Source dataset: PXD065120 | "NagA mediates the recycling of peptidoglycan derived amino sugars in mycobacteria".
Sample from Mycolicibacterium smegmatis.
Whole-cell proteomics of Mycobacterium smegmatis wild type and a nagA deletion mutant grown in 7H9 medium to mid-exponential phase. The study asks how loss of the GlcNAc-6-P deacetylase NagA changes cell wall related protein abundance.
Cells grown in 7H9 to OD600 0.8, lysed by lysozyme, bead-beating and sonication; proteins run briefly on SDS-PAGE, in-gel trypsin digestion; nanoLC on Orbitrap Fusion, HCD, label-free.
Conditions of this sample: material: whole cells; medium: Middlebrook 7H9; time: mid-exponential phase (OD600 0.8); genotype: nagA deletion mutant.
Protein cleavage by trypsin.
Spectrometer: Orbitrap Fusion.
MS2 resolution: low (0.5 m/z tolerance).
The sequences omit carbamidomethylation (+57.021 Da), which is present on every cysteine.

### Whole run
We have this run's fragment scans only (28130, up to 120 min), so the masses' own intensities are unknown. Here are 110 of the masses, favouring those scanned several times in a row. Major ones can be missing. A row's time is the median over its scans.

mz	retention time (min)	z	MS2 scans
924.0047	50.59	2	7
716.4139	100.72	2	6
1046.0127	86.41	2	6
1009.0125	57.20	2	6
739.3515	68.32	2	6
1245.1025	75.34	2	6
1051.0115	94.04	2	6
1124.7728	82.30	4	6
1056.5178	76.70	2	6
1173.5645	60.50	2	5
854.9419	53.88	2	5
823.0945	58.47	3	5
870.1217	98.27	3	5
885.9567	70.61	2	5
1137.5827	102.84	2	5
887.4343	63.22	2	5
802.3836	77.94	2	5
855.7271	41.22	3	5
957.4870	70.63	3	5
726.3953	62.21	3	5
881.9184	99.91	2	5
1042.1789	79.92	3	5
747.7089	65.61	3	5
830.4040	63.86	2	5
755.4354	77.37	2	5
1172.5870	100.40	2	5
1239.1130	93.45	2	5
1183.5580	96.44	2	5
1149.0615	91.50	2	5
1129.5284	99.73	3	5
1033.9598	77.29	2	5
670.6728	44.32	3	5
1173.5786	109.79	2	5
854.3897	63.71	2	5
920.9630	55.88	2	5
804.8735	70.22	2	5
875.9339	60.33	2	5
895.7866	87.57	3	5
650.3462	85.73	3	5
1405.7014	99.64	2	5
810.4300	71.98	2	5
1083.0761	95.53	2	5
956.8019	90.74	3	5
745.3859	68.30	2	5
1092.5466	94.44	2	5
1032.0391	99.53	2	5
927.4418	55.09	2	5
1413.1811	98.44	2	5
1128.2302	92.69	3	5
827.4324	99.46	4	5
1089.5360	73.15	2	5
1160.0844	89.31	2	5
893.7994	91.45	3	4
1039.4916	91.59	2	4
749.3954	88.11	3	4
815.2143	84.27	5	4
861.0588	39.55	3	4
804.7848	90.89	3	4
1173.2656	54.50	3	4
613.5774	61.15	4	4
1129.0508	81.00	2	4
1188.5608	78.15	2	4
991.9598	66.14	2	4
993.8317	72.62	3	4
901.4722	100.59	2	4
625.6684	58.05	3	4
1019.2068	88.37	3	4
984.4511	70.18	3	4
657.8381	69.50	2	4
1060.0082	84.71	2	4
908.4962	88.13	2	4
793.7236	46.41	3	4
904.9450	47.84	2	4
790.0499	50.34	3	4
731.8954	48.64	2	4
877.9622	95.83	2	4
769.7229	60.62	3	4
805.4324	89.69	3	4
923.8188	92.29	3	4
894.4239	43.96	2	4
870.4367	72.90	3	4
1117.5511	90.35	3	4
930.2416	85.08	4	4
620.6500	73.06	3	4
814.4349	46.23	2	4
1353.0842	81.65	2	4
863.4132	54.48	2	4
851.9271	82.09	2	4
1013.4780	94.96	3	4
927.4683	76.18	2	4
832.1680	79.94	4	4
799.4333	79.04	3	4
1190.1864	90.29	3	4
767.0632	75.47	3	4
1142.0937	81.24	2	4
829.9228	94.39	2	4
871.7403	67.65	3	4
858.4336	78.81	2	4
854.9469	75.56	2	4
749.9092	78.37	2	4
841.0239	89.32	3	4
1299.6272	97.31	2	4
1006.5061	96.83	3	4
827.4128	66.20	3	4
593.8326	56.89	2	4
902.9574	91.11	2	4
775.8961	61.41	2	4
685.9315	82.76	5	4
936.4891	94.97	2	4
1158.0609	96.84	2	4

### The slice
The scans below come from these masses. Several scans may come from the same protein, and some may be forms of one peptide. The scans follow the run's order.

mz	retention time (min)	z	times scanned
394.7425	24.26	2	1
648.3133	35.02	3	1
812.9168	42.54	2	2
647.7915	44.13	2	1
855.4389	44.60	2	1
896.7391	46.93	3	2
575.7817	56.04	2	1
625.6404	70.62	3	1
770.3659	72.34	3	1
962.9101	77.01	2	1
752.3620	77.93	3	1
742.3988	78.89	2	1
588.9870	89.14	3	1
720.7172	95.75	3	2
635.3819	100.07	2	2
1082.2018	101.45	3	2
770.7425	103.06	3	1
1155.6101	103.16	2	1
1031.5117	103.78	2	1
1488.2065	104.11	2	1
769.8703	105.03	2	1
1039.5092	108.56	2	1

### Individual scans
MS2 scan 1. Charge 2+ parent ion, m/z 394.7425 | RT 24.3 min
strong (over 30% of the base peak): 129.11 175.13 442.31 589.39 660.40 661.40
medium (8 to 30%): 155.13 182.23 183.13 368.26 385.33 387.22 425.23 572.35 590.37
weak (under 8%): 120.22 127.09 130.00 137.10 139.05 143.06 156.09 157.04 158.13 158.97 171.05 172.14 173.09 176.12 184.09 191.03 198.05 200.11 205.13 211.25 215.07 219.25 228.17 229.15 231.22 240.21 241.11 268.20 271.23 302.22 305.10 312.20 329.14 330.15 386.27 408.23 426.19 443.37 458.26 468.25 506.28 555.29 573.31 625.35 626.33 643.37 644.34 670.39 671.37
Peaks accounted for: 175.13 [y1], 385.33 [y3], 442.31 [y4], 589.39 [y5], 660.40 [y6], 200.11 [b2], 158.13 [y1-NH3], 271.23 [y2-NH3], 368.26 [y3-NH3], 425.23 [y4-NH3], 572.35 [y5-NH3], 643.37 [y6-NH3], 182.23 [b2-H2O], 183.13 [b2-NH3], 329.14 [b3-H2O], 330.15 [b3-NH3], 387.22 [b4-NH3], 172.14 [a2], 120.22 [Imm-F], 426.19 [y4-NH3+i], 443.37 [y4+i], 573.31 [y5-NH3+i], 590.37 [y5+i], 644.34 [y6-NH3+i], 661.40 [y6+i]
Proposed peptide: KAFGPIR, probability 99%
From: Glutamate--tRNA ligase (gltX, A0QUY7)

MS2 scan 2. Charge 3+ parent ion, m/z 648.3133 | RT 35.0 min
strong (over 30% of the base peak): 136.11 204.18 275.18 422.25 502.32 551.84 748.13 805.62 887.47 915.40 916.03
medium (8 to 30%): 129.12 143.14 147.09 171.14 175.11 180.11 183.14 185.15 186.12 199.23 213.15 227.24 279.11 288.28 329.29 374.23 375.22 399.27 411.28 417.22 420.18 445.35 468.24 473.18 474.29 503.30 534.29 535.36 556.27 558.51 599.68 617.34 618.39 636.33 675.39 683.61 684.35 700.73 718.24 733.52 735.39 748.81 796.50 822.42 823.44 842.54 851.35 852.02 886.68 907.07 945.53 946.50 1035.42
Peaks accounted for: 147.09 [y1], 502.32 [y4], 617.34 [y5], 718.24 [y6], 551.84 [y9^2], 748.13 [y12^2], 805.62 [y13^2], 915.40 [y15^2], 171.14 [b2], 129.12 [y1-H2O], 143.14 [a2], 136.11 [Imm-Y], 503.30 [y4+i], 618.39 [y5+i]
Proposed peptide: LGYDNYDRDLTDAQRK, probability 99%
From: Glutamate--tRNA ligase (gltX, A0QUY7)

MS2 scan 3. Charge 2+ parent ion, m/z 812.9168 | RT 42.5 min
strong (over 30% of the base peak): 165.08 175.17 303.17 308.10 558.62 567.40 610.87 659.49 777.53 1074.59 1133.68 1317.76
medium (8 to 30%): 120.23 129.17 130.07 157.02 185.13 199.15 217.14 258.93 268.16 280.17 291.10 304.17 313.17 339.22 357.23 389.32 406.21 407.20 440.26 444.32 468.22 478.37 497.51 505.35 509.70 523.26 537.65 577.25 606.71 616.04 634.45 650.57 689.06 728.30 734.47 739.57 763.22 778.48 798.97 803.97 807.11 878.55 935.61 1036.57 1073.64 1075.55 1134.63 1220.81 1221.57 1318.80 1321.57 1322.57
Peaks accounted for: 175.17 [y1], 444.32 [y4], 777.53 [y7], 389.32 [y7^2], 878.55 [y8], 935.61 [y9], 468.22 [y9^2], 1036.57 [y10], 1133.68 [y11], 567.40 [y11^2], 1220.81 [y12], 610.87 [y12^2], 1317.76 [y13], 659.49 [y13^2], 739.57 [y14^2], 308.10 [b2], 280.17 [a2], 803.97 [p-H2O^2], 778.48 [y7+i], 1134.63 [y11+i], 1318.80 [y13+i]
Proposed peptide: FCPSPTGTPHVGLVR, probability 99%
From: Glutamate--tRNA ligase (gltX, A0QUY7)

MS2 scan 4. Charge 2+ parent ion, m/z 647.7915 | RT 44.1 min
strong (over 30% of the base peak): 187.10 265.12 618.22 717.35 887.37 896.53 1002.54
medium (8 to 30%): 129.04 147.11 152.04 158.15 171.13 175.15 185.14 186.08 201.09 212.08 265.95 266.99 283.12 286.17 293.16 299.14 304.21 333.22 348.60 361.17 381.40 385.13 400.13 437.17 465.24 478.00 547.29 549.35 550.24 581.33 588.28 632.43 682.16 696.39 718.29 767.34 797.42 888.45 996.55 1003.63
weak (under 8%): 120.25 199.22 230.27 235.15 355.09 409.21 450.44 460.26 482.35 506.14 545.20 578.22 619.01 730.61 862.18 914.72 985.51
Peaks accounted for: no assignments
Proposed peptide: no reliable match

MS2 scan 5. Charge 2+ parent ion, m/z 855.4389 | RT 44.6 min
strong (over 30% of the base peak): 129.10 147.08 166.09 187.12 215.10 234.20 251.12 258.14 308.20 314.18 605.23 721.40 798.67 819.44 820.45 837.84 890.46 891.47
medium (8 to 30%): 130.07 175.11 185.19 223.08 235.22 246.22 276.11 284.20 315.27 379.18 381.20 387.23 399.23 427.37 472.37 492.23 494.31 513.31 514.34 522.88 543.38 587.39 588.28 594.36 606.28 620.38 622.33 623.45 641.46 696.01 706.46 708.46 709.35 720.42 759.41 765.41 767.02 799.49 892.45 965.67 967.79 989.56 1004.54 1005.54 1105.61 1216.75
Peaks accounted for: 147.08 [y1], 276.11 [y2], 492.23 [y4], 605.23 [y5], 720.42 [y6], 819.44 [y7], 890.46 [y8], 989.56 [y9], 1216.75 [y11], 251.12 [b2], 308.20 [b3], 379.18 [b4], 494.31 [b5], 622.33 [b6], 721.40 [b7], 891.47 [b9], 1105.61 [b11], 129.10 [y1-H2O], 258.14 [y2-H2O], 387.23 [y3-H2O], 587.39 [y5-H2O], 588.28 [y5-NH3], 223.08 [a2], 594.36 [a6], 606.28 [y5+i], 892.45 [b9+i]
Proposed peptide: LHGADQVVAVDLSEEK, probability 99%
From: Oxidoreductase, zinc-binding dehydrogenase family protein (MSMEG_3094, A0QWX1)

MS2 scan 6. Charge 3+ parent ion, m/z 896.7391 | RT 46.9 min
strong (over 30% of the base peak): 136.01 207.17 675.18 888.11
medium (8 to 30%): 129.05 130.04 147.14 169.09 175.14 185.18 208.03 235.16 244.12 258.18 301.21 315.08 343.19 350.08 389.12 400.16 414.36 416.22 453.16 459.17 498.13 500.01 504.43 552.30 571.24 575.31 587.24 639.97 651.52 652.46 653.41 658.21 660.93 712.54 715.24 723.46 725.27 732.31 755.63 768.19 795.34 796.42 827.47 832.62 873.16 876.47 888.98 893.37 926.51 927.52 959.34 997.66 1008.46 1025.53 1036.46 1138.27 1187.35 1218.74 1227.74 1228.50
Peaks accounted for: 147.14 [y1], 389.12 [y3], 504.43 [y4], 575.31 [y5], 712.54 [y6], 827.47 [y7], 414.36 [y7^2], 926.51 [y8], 1025.53 [y9], 1227.74 [y22^2], 235.16 [b2], 350.08 [b3], 768.19 [b14^2], 832.62 [b15^2], 129.05 [y1-H2O], 258.18 [y2-H2O], 207.17 [a2], 873.16 [b16-H2O^2 or y23^3], 136.01 [Imm-Y], 927.52 [y8+i]
Proposed peptide: AYDAQTMHQM(ox)GAVNEVVDHADLEK, probability 55%; or AYDAQTM(ox)HQMGAVNEVVDHADLEK, probability 40%
From: 1,4-dihydroxy-2-naphthoyl-CoA synthase (menB, A0QRD3)

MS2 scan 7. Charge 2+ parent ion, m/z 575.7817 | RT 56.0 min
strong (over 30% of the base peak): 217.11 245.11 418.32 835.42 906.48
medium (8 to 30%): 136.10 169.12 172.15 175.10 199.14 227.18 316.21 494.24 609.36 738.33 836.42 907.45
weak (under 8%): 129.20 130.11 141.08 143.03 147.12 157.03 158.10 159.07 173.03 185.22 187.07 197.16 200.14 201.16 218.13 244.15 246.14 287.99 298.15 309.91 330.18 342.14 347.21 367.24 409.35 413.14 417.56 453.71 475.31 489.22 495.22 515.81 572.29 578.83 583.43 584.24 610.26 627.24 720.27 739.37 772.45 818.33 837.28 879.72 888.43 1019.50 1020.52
Peaks accounted for: 175.10 [y1], 246.14 [y2], 347.21 [y3], 494.24 [y4], 609.36 [y5], 738.33 [y6], 835.42 [y7], 418.32 [y7^2], 906.48 [y8], 453.71 [y8^2], 1019.50 [y9], 245.11 [b2], 316.21 [b3], 413.14 [b4], 157.03 [y1-H2O], 330.18 [y3-NH3], 720.27 [y6-H2O], 818.33 [y7-NH3], 888.43 [y8-H2O], 227.18 [b2-H2O], 298.15 [b3-H2O], 217.11 [a2], 495.22 [y4+i], 610.26 [y5+i], 739.37 [y6+i], 836.42 [y7+i], 907.45 [y8+i], 1020.52 [y9+i]
Proposed peptide: MLAPEDFTAR, probability 99%
From: Glutamate--tRNA ligase (gltX, A0QUY7)

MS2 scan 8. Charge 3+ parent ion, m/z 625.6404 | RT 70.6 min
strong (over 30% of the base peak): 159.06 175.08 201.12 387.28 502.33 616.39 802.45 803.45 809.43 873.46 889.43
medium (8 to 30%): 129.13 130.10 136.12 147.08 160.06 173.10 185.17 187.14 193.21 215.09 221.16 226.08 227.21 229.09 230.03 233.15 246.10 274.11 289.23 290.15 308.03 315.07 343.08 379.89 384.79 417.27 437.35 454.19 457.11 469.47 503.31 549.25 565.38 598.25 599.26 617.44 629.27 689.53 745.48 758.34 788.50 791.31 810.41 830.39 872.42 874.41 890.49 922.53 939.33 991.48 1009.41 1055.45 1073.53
Peaks accounted for: 175.08 [y1], 274.11 [y2], 387.28 [y3], 502.33 [y4], 616.39 [y5], 802.45 [y6], 889.43 [y7], 417.27 [b3], 629.27 [b5], 758.34 [b6], 379.89 [b6^2], 873.46 [b7], 437.35 [b7^2], 1073.53 [b9], 872.42 [y7-NH3 or y14-H2O^2], 159.06 [Imm-W], 617.44 [y5+i], 874.41 [b7+i], 890.49 [y7+i]
Proposed peptide: LRM(ox)PDEDLSWNDLVR, probability 99%
From: Glutamate--tRNA ligase (gltX, A0QUY7)

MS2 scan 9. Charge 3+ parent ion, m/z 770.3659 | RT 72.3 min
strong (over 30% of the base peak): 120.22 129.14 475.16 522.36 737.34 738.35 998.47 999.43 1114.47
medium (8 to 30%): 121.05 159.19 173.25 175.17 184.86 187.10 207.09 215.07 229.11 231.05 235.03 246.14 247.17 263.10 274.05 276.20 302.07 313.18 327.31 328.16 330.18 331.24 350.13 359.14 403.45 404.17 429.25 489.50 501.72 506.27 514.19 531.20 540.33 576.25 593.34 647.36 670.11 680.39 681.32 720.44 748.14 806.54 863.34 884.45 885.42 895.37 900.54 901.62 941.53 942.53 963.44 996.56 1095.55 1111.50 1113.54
Peaks accounted for: 175.17 [y1], 246.14 [y2], 359.14 [y3], 522.36 [y4], 593.34 [y5], 680.39 [y6], 737.34 [y7], 884.45 [y8], 941.53 [y9], 998.47 [y10], 1113.54 [y11], 276.20 [b2], 229.11 [y2-NH3], 1095.55 [y11-H2O], 647.36 [b12-H2O^2], 404.17 [b3 or b7^2], 806.54 [b16-H2O^2 or b7], 120.22 [Imm-F], 681.32 [y6+i], 738.35 [y7+i], 885.42 [y8+i], 942.53 [y9+i], 999.43 [y10+i]
Proposed peptide: FKQTDADVGSFDGGFGSAYLAR, probability 98%
From: 1,4-dihydroxy-2-naphthoyl-CoA synthase (menB, A0QRD3)

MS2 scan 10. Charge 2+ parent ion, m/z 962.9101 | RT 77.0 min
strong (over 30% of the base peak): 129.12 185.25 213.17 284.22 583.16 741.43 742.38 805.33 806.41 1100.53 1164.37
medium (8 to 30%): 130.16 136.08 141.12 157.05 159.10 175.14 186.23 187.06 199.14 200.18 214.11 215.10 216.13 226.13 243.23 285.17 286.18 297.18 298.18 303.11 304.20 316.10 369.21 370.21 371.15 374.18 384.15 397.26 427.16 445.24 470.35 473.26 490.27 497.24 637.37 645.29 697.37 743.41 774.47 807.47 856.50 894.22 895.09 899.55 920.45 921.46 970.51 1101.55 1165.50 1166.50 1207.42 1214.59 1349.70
Peaks accounted for: 304.20 [y2], 490.27 [y3], 637.37 [y4], 805.33 [y6], 920.45 [y7], 1164.37 [y9], 583.16 [y9^2], 697.37 [y11^2], 303.11 [b3], 374.18 [b4], 445.24 [b5], 473.26 [y3-NH3], 157.05 [b2-H2O], 427.16 [b5-H2O], 175.14 [y1 or b2], 159.10 [Imm-W], 806.41 [y6+i], 1165.50 [y9+i]
Proposed peptide: SSQAASDNPFDPAM(ox)WER, probability 99%
From: 1,4-dihydroxy-2-naphthoyl-CoA synthase (menB, A0QRD3)

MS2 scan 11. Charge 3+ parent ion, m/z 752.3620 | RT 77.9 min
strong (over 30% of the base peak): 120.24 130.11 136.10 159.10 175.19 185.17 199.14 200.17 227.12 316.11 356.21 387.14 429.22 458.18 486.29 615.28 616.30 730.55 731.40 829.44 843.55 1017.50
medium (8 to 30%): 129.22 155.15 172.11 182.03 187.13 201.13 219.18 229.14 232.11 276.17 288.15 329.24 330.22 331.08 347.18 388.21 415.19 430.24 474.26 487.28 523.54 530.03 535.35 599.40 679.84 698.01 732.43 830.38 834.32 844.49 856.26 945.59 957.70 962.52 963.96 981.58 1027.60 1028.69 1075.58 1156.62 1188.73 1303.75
Peaks accounted for: 175.19 [y1], 474.26 [y4], 829.44 [y7], 415.19 [y7^2], 1017.50 [y9], 227.12 [b2], 356.21 [b3], 1075.58 [b10], 229.14 [y2-NH3], 199.14 [a2], 136.10 [Imm-Y], 830.38 [y7+i]
Proposed peptide: LLEAGEVYEAYSTPEEVEAR, probability 90%
From: Glutamate--tRNA ligase (gltX, A0QUY7)

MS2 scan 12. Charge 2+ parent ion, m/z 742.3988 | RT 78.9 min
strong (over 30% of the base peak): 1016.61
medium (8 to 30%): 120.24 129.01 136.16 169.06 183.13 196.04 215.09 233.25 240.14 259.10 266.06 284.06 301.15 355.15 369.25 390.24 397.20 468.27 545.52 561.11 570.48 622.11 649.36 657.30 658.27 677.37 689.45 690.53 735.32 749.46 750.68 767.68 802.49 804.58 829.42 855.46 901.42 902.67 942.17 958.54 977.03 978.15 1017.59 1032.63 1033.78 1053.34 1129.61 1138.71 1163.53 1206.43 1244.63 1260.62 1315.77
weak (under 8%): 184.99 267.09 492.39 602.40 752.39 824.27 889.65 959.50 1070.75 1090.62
Peaks accounted for: 804.58 [y8], 1016.61 [y10], 1129.61 [y11], 1244.63 [y12], 1315.77 [y13], 169.06 [b2], 240.14 [b3], 355.15 [b4], 468.27 [b5], 1017.59 [y10+i]
Proposed peptide: APADLPDGFGVAVVR, probability 90%
From: tRNA adenosine deaminase (MSMEI_6162, I7GFN1)

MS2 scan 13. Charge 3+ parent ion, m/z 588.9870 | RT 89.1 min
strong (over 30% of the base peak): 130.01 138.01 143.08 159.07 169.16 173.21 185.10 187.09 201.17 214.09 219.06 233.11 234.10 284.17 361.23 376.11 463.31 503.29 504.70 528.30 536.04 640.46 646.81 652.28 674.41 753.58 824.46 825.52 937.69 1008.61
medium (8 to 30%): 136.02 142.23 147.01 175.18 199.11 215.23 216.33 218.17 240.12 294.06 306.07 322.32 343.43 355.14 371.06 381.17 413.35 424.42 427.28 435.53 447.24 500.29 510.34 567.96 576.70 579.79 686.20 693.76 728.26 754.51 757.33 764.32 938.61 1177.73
Peaks accounted for: 147.01 [y1], 503.29 [y4], 640.46 [y5], 753.58 [y6], 824.46 [y7], 937.69 [y8], 1008.61 [y9], 504.70 [y9^2], 646.81 [y12^2], 143.08 [b2], 214.09 [b3], 361.23 [b4], 686.20 [b7], 757.33 [b8], 159.07 [Imm-W], 754.51 [y6+i], 938.61 [y8+i]
Proposed peptide: AAAM(ox)LDPAAIALHGLWK, probability 99%
From: Oxidoreductase, zinc-binding dehydrogenase family protein (MSMEG_3094, A0QWX1)

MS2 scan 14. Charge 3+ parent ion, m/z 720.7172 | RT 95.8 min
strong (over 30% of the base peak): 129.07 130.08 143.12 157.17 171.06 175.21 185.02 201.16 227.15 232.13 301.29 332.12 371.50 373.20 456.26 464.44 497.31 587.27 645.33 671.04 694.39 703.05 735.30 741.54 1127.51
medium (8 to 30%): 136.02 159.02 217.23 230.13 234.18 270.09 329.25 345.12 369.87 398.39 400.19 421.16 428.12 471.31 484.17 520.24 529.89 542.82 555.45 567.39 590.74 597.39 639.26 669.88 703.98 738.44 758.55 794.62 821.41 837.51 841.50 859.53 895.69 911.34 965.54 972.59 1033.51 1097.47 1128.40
Peaks accounted for: 175.21 [y1], 232.13 [y2], 345.12 [y3], 587.27 [y5], 821.41 [y7], 1097.47 [y9], 703.05 [y12^2], 895.69 [y17^2], 171.06 [b2], 270.09 [b3], 428.12 [b5], 157.17 [y1-H2O], 738.44 [b9-H2O], 143.12 [a2], 471.31 [a6]
Proposed peptide: VAVTGAAVSPPLFESM(ox)ELLGR, probability 99%
From: Glutamate--tRNA ligase (gltX, A0QUY7)

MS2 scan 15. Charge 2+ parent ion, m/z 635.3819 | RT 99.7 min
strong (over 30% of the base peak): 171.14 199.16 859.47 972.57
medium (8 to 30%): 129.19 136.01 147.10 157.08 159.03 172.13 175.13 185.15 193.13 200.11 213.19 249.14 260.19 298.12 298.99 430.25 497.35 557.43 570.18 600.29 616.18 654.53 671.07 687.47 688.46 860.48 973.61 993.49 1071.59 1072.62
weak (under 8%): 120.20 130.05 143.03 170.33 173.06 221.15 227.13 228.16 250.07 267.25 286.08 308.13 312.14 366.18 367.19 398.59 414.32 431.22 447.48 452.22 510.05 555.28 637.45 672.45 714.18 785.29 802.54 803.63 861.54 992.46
Peaks accounted for: 147.10 [y1], 260.19 [y2], 430.25 [y4], 687.47 [y6], 802.54 [y7], 859.47 [y8], 972.57 [y9], 1071.59 [y10], 199.16 [b2], 298.12 [b3], 129.19 [y1-H2O], 992.46 [b10-H2O], 171.14 [a2], 555.28 [a6], 159.03 [Imm-W], 431.22 [y4+i], 688.46 [y6+i], 860.48 [y8+i], 973.61 [y9+i], 1072.62 [y10+i]
Proposed peptide: VVVLGDAWGLLK, probability 99%
From: Glutamate--tRNA ligase (gltX, A0QUY7)

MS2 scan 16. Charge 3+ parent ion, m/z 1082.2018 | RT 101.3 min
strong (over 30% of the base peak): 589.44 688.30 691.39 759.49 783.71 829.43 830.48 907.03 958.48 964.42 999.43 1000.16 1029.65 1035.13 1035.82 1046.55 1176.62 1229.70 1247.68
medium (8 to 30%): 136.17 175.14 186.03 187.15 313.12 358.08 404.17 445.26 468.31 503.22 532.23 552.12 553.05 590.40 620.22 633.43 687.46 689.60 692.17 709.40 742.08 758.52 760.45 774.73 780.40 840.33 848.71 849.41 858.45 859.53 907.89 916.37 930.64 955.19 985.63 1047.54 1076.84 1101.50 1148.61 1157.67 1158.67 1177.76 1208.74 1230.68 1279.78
Peaks accounted for: 175.14 [y1], 404.17 [y3], 503.22 [y4], 687.46 [y6], 758.52 [y7], 829.43 [y8], 958.48 [y9], 1029.65 [y10], 1176.62 [y11], 1247.68 [y12], 709.40 [b5], 1046.55 [b8], 742.08 [b12^2], 849.41 [b14^2], 964.42 [b16^2], 999.43 [b17^2], 1035.13 [b18^2], 1208.74 [b21^2], 1279.78 [b23^2], 1229.70 [y12-H2O], 955.19 [b16-H2O^2], 780.40 [a6], 691.39 [b11^2 or b5-H2O], 136.17 [Imm-Y], 1047.54 [b8+i], 1177.76 [y11+i]
Proposed peptide: LREYFVTHGYDTTLDDAAFAEAAALVQTR, probability 99%
From: Glutamate--tRNA ligase (gltX, A0QUY7)

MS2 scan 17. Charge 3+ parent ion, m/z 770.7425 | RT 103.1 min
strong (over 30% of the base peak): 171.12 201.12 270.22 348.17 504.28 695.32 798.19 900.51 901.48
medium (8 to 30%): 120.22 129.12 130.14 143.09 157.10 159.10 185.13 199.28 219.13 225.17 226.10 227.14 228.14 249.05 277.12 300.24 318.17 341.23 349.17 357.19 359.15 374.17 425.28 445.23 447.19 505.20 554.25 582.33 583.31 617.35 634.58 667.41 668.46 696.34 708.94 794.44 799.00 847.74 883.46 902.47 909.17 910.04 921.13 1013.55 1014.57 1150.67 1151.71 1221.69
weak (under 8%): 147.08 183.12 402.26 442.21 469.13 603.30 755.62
Peaks accounted for: 147.08 [y1], 318.17 [y3], 447.19 [y4], 504.28 [y5], 900.51 [y9], 1013.55 [y10], 1150.67 [y11], 1221.69 [y12], 921.13 [y17^2], 171.12 [b2], 270.22 [b3], 341.23 [b4], 129.12 [y1-H2O], 300.24 [y3-H2O], 883.46 [y9-NH3], 143.09 [a2], 617.35 [y6 or b6], 798.19 [y15^2 or b15^2], 847.74 [y16^2 or b16^2], 120.22 [Imm-F], 505.20 [y5+i], 901.48 [y9+i], 1014.57 [y10+i], 1151.71 [y11+i]
Proposed peptide: IGVAEFVPEFAHLPSVLGEGNK, probability 99%
From: Glutamate--tRNA ligase (gltX, A0QUY7)

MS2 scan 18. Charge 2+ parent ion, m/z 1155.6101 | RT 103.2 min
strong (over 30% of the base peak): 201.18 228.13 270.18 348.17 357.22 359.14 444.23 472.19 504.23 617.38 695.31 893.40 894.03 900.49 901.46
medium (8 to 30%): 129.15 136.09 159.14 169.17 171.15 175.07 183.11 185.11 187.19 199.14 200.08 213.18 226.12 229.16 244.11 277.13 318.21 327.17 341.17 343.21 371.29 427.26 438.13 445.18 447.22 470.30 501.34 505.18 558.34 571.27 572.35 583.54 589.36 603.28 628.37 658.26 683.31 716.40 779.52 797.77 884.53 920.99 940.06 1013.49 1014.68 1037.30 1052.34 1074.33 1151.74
The same neutral mass as scan 17, at another charge and at about the same time. The peaks in common include that scan's b3, b4, y3, y4, y5, y9, y10 and y17^2.
Peaks accounted for: 318.21 [y3], 447.22 [y4], 504.23 [y5], 900.49 [y9], 1013.49 [y10], 920.99 [y17^2], 171.15 [b2], 270.18 [b3], 341.17 [b4], 470.30 [b5], 129.15 [y1-H2O], 244.11 [y2-NH3], 589.36 [a6], 617.38 [y6 or b6], 716.40 [y7 or b7], 505.18 [y5+i], 901.46 [y9+i]
Proposed peptide: IGVAEFVPEFAHLPSVLGEGNK, probability 99%
From: Glutamate--tRNA ligase (gltX, A0QUY7)

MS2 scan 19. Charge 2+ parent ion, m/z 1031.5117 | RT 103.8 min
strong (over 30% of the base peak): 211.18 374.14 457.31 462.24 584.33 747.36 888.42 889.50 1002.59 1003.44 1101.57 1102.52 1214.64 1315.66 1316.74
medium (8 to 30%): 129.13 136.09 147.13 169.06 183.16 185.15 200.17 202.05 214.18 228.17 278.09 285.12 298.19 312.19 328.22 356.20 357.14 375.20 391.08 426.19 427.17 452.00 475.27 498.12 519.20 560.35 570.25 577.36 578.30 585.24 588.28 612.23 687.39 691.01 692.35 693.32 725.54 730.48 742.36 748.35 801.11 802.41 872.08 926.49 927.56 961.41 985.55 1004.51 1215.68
Peaks accounted for: 147.13 [y1], 278.09 [y2], 462.24 [y4], 577.36 [y5], 692.35 [y6], 888.42 [y8], 1002.59 [y9], 1101.57 [y10], 1214.64 [y11], 1315.66 [y12], 202.05 [b2], 374.14 [b4], 584.33 [b6], 747.36 [b7], 961.41 [b9], 129.13 [y1-H2O], 560.35 [y5-NH3], 185.15 [b2-NH3], 356.20 [b4-H2O], 357.14 [b4-NH3], 136.09 [Imm-Y], 375.20 [b4+i], 693.32 [y6+i], 748.35 [b7+i], 889.50 [y8+i], 1102.52 [y10+i], 1215.68 [y11+i]
Proposed peptide: SNGDPLYTLVNPVDDALMK, probability 99%
From: Glutamate--tRNA ligase (gltX, A0QUY7)

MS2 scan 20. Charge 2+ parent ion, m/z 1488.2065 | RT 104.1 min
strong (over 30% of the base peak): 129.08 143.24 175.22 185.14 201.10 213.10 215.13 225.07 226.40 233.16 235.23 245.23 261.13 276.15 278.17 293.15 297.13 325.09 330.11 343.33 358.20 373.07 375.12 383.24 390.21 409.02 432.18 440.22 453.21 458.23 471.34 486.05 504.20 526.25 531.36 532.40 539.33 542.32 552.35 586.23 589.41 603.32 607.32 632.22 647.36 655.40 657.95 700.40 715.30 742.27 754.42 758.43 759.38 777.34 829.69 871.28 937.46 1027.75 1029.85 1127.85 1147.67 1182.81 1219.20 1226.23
Compared with scan 16, the neutral mass is about 269.19 Da lighter. Shared peaks include that scan's y1, y7 and y8. Moved by the same mass: that scan's b5 to 440.22 (b3 here), b8 to 777.34 (b6 here).
Peaks accounted for: 175.22 [y1], 276.15 [y2], 758.43 [y7], 829.69 [y8], 1219.20 [y23^2], 293.15 [b2], 440.22 [b3], 539.33 [b4], 777.34 [b6]
Proposed peptide: EYFVTHGYDTTLDDAAFAEAAALVQTR, probability 90%
From: Glutamate--tRNA ligase (gltX, A0QUY7)

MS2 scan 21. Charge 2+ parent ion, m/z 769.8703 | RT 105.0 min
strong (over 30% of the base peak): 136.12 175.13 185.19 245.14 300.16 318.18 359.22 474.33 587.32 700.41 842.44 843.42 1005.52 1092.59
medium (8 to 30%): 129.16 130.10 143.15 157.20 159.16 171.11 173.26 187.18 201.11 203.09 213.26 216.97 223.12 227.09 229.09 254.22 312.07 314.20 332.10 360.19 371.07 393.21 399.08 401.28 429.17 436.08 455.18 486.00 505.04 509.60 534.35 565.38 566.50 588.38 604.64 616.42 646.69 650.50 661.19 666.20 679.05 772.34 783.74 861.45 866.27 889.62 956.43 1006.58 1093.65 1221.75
Peaks accounted for: 175.13 [y1], 359.22 [y3], 474.33 [y4], 587.32 [y5], 700.41 [y6], 842.44 [y8], 1005.52 [y9], 1092.59 [y10], 1221.75 [y11], 203.09 [b2], 318.18 [b3], 300.16 [b3-H2O], 429.17 [b4-H2O], 136.12 [Imm-Y], 360.19 [y3+i], 588.38 [y5+i], 843.42 [y8+i], 1006.58 [y9+i], 1093.65 [y10+i]
Proposed peptide: DSDESYAAILDALR, probability 99%
From: Glutamate--tRNA ligase (gltX, A0QUY7)

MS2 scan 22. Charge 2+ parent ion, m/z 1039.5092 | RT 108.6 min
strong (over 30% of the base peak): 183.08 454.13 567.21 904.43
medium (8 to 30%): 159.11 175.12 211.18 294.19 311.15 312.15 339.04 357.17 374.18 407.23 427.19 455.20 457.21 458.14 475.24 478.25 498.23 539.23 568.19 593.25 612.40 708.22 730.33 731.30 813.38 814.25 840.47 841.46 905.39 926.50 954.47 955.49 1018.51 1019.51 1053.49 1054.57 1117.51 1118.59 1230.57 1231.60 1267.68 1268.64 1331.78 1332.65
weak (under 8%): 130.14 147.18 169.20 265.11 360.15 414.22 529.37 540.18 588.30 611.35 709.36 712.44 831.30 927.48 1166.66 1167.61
Compared with scan 19, this peptide measures about 15.99 Da heavier. Shared peaks include that scan's b4 and y1. Shifted by that mass: that scan's y2 to 294.19, y4 to 478.25, y5 to 593.25, y6 to 708.22, y8 to 904.43.
Peaks accounted for: 147.18 [y1], 294.19 [y2], 407.23 [y3], 478.25 [y4], 593.25 [y5], 708.22 [y6], 904.43 [y8], 1018.51 [y9], 1117.51 [y10], 1230.57 [y11], 1331.78 [y12], 374.18 [b4], 130.14 [y1-NH3], 357.17 [b4-NH3], 454.13 [b5-NH3], 567.21 [b6-NH3], 730.33 [b7-NH3], 831.30 [b8-NH3], 455.20 [b5-NH3+i], 568.19 [b6-NH3+i], 731.30 [b7-NH3+i], 905.39 [y8+i], 1019.51 [y9+i], 1118.59 [y10+i], 1231.60 [y11+i]
Proposed peptide: SNGDPLYTLVNPVDDALM(ox)K, probability 98%
From: Glutamate--tRNA ligase (gltX, A0QUY7)

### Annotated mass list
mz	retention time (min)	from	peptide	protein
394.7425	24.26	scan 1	KAFGPIR	gltX
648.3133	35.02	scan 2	LGYDNYDRDLTDAQRK	gltX
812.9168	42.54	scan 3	FCPSPTGTPHVGLVR	gltX
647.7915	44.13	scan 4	not assigned	-
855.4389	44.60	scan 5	LHGADQVVAVDLSEEK	Oxidoreductase, zinc-binding dehydrogenase family protein (A0QWX1)
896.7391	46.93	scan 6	AYDAQTMHQM(ox)GAVNEVVDHADLEK (site uncertain)	menB
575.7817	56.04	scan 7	MLAPEDFTAR	gltX
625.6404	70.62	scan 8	LRM(ox)PDEDLSWNDLVR	gltX
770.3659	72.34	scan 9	FKQTDADVGSFDGGFGSAYLAR	menB
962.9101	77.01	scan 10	SSQAASDNPFDPAM(ox)WER	menB
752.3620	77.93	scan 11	LLEAGEVYEAYSTPEEVEAR	gltX
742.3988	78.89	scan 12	APADLPDGFGVAVVR	tRNA adenosine deaminase (I7GFN1)
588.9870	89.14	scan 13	AAAM(ox)LDPAAIALHGLWK	Oxidoreductase, zinc-binding dehydrogenase family protein (A0QWX1)
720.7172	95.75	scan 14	VAVTGAAVSPPLFESM(ox)ELLGR	gltX
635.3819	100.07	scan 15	VVVLGDAWGLLK	gltX
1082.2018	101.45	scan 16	LREYFVTHGYDTTLDDAAFAEAAALVQTR	gltX
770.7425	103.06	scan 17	IGVAEFVPEFAHLPSVLGEGNK	gltX
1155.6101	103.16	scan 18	IGVAEFVPEFAHLPSVLGEGNK	gltX
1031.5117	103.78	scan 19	SNGDPLYTLVNPVDDALMK	gltX
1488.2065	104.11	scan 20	EYFVTHGYDTTLDDAAFAEAAALVQTR	gltX
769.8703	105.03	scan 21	DSDESYAAILDALR	gltX
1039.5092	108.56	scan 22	SNGDPLYTLVNPVDDALM(ox)K	gltX

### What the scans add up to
- Scans 1, 2, 3, 7, 8, 11, 14, 15, 16, 17, 18, 19, 20, 21 and 22: 13 peptides of Glutamate--tRNA ligase (gltX, A0QUY7). These scans cover residues 10-24, 52-65, 100-119, 129-144, 157-171, 189-207, 234-255, 333-383 and 445-472 of its 486 residues.
- Scans 5 and 13: 2 peptides of Oxidoreductase, zinc-binding dehydrogenase family protein (MSMEG_3094, A0QWX1). These scans cover residues 158-174 and 201-216 of its 363 residues.
- Scans 6, 9 and 10: 3 peptides of 1,4-dihydroxy-2-naphthoyl-CoA synthase (menB, A0QRD3). These scans cover residues 2-18, 176-197 and 213-236 of its 309 residues.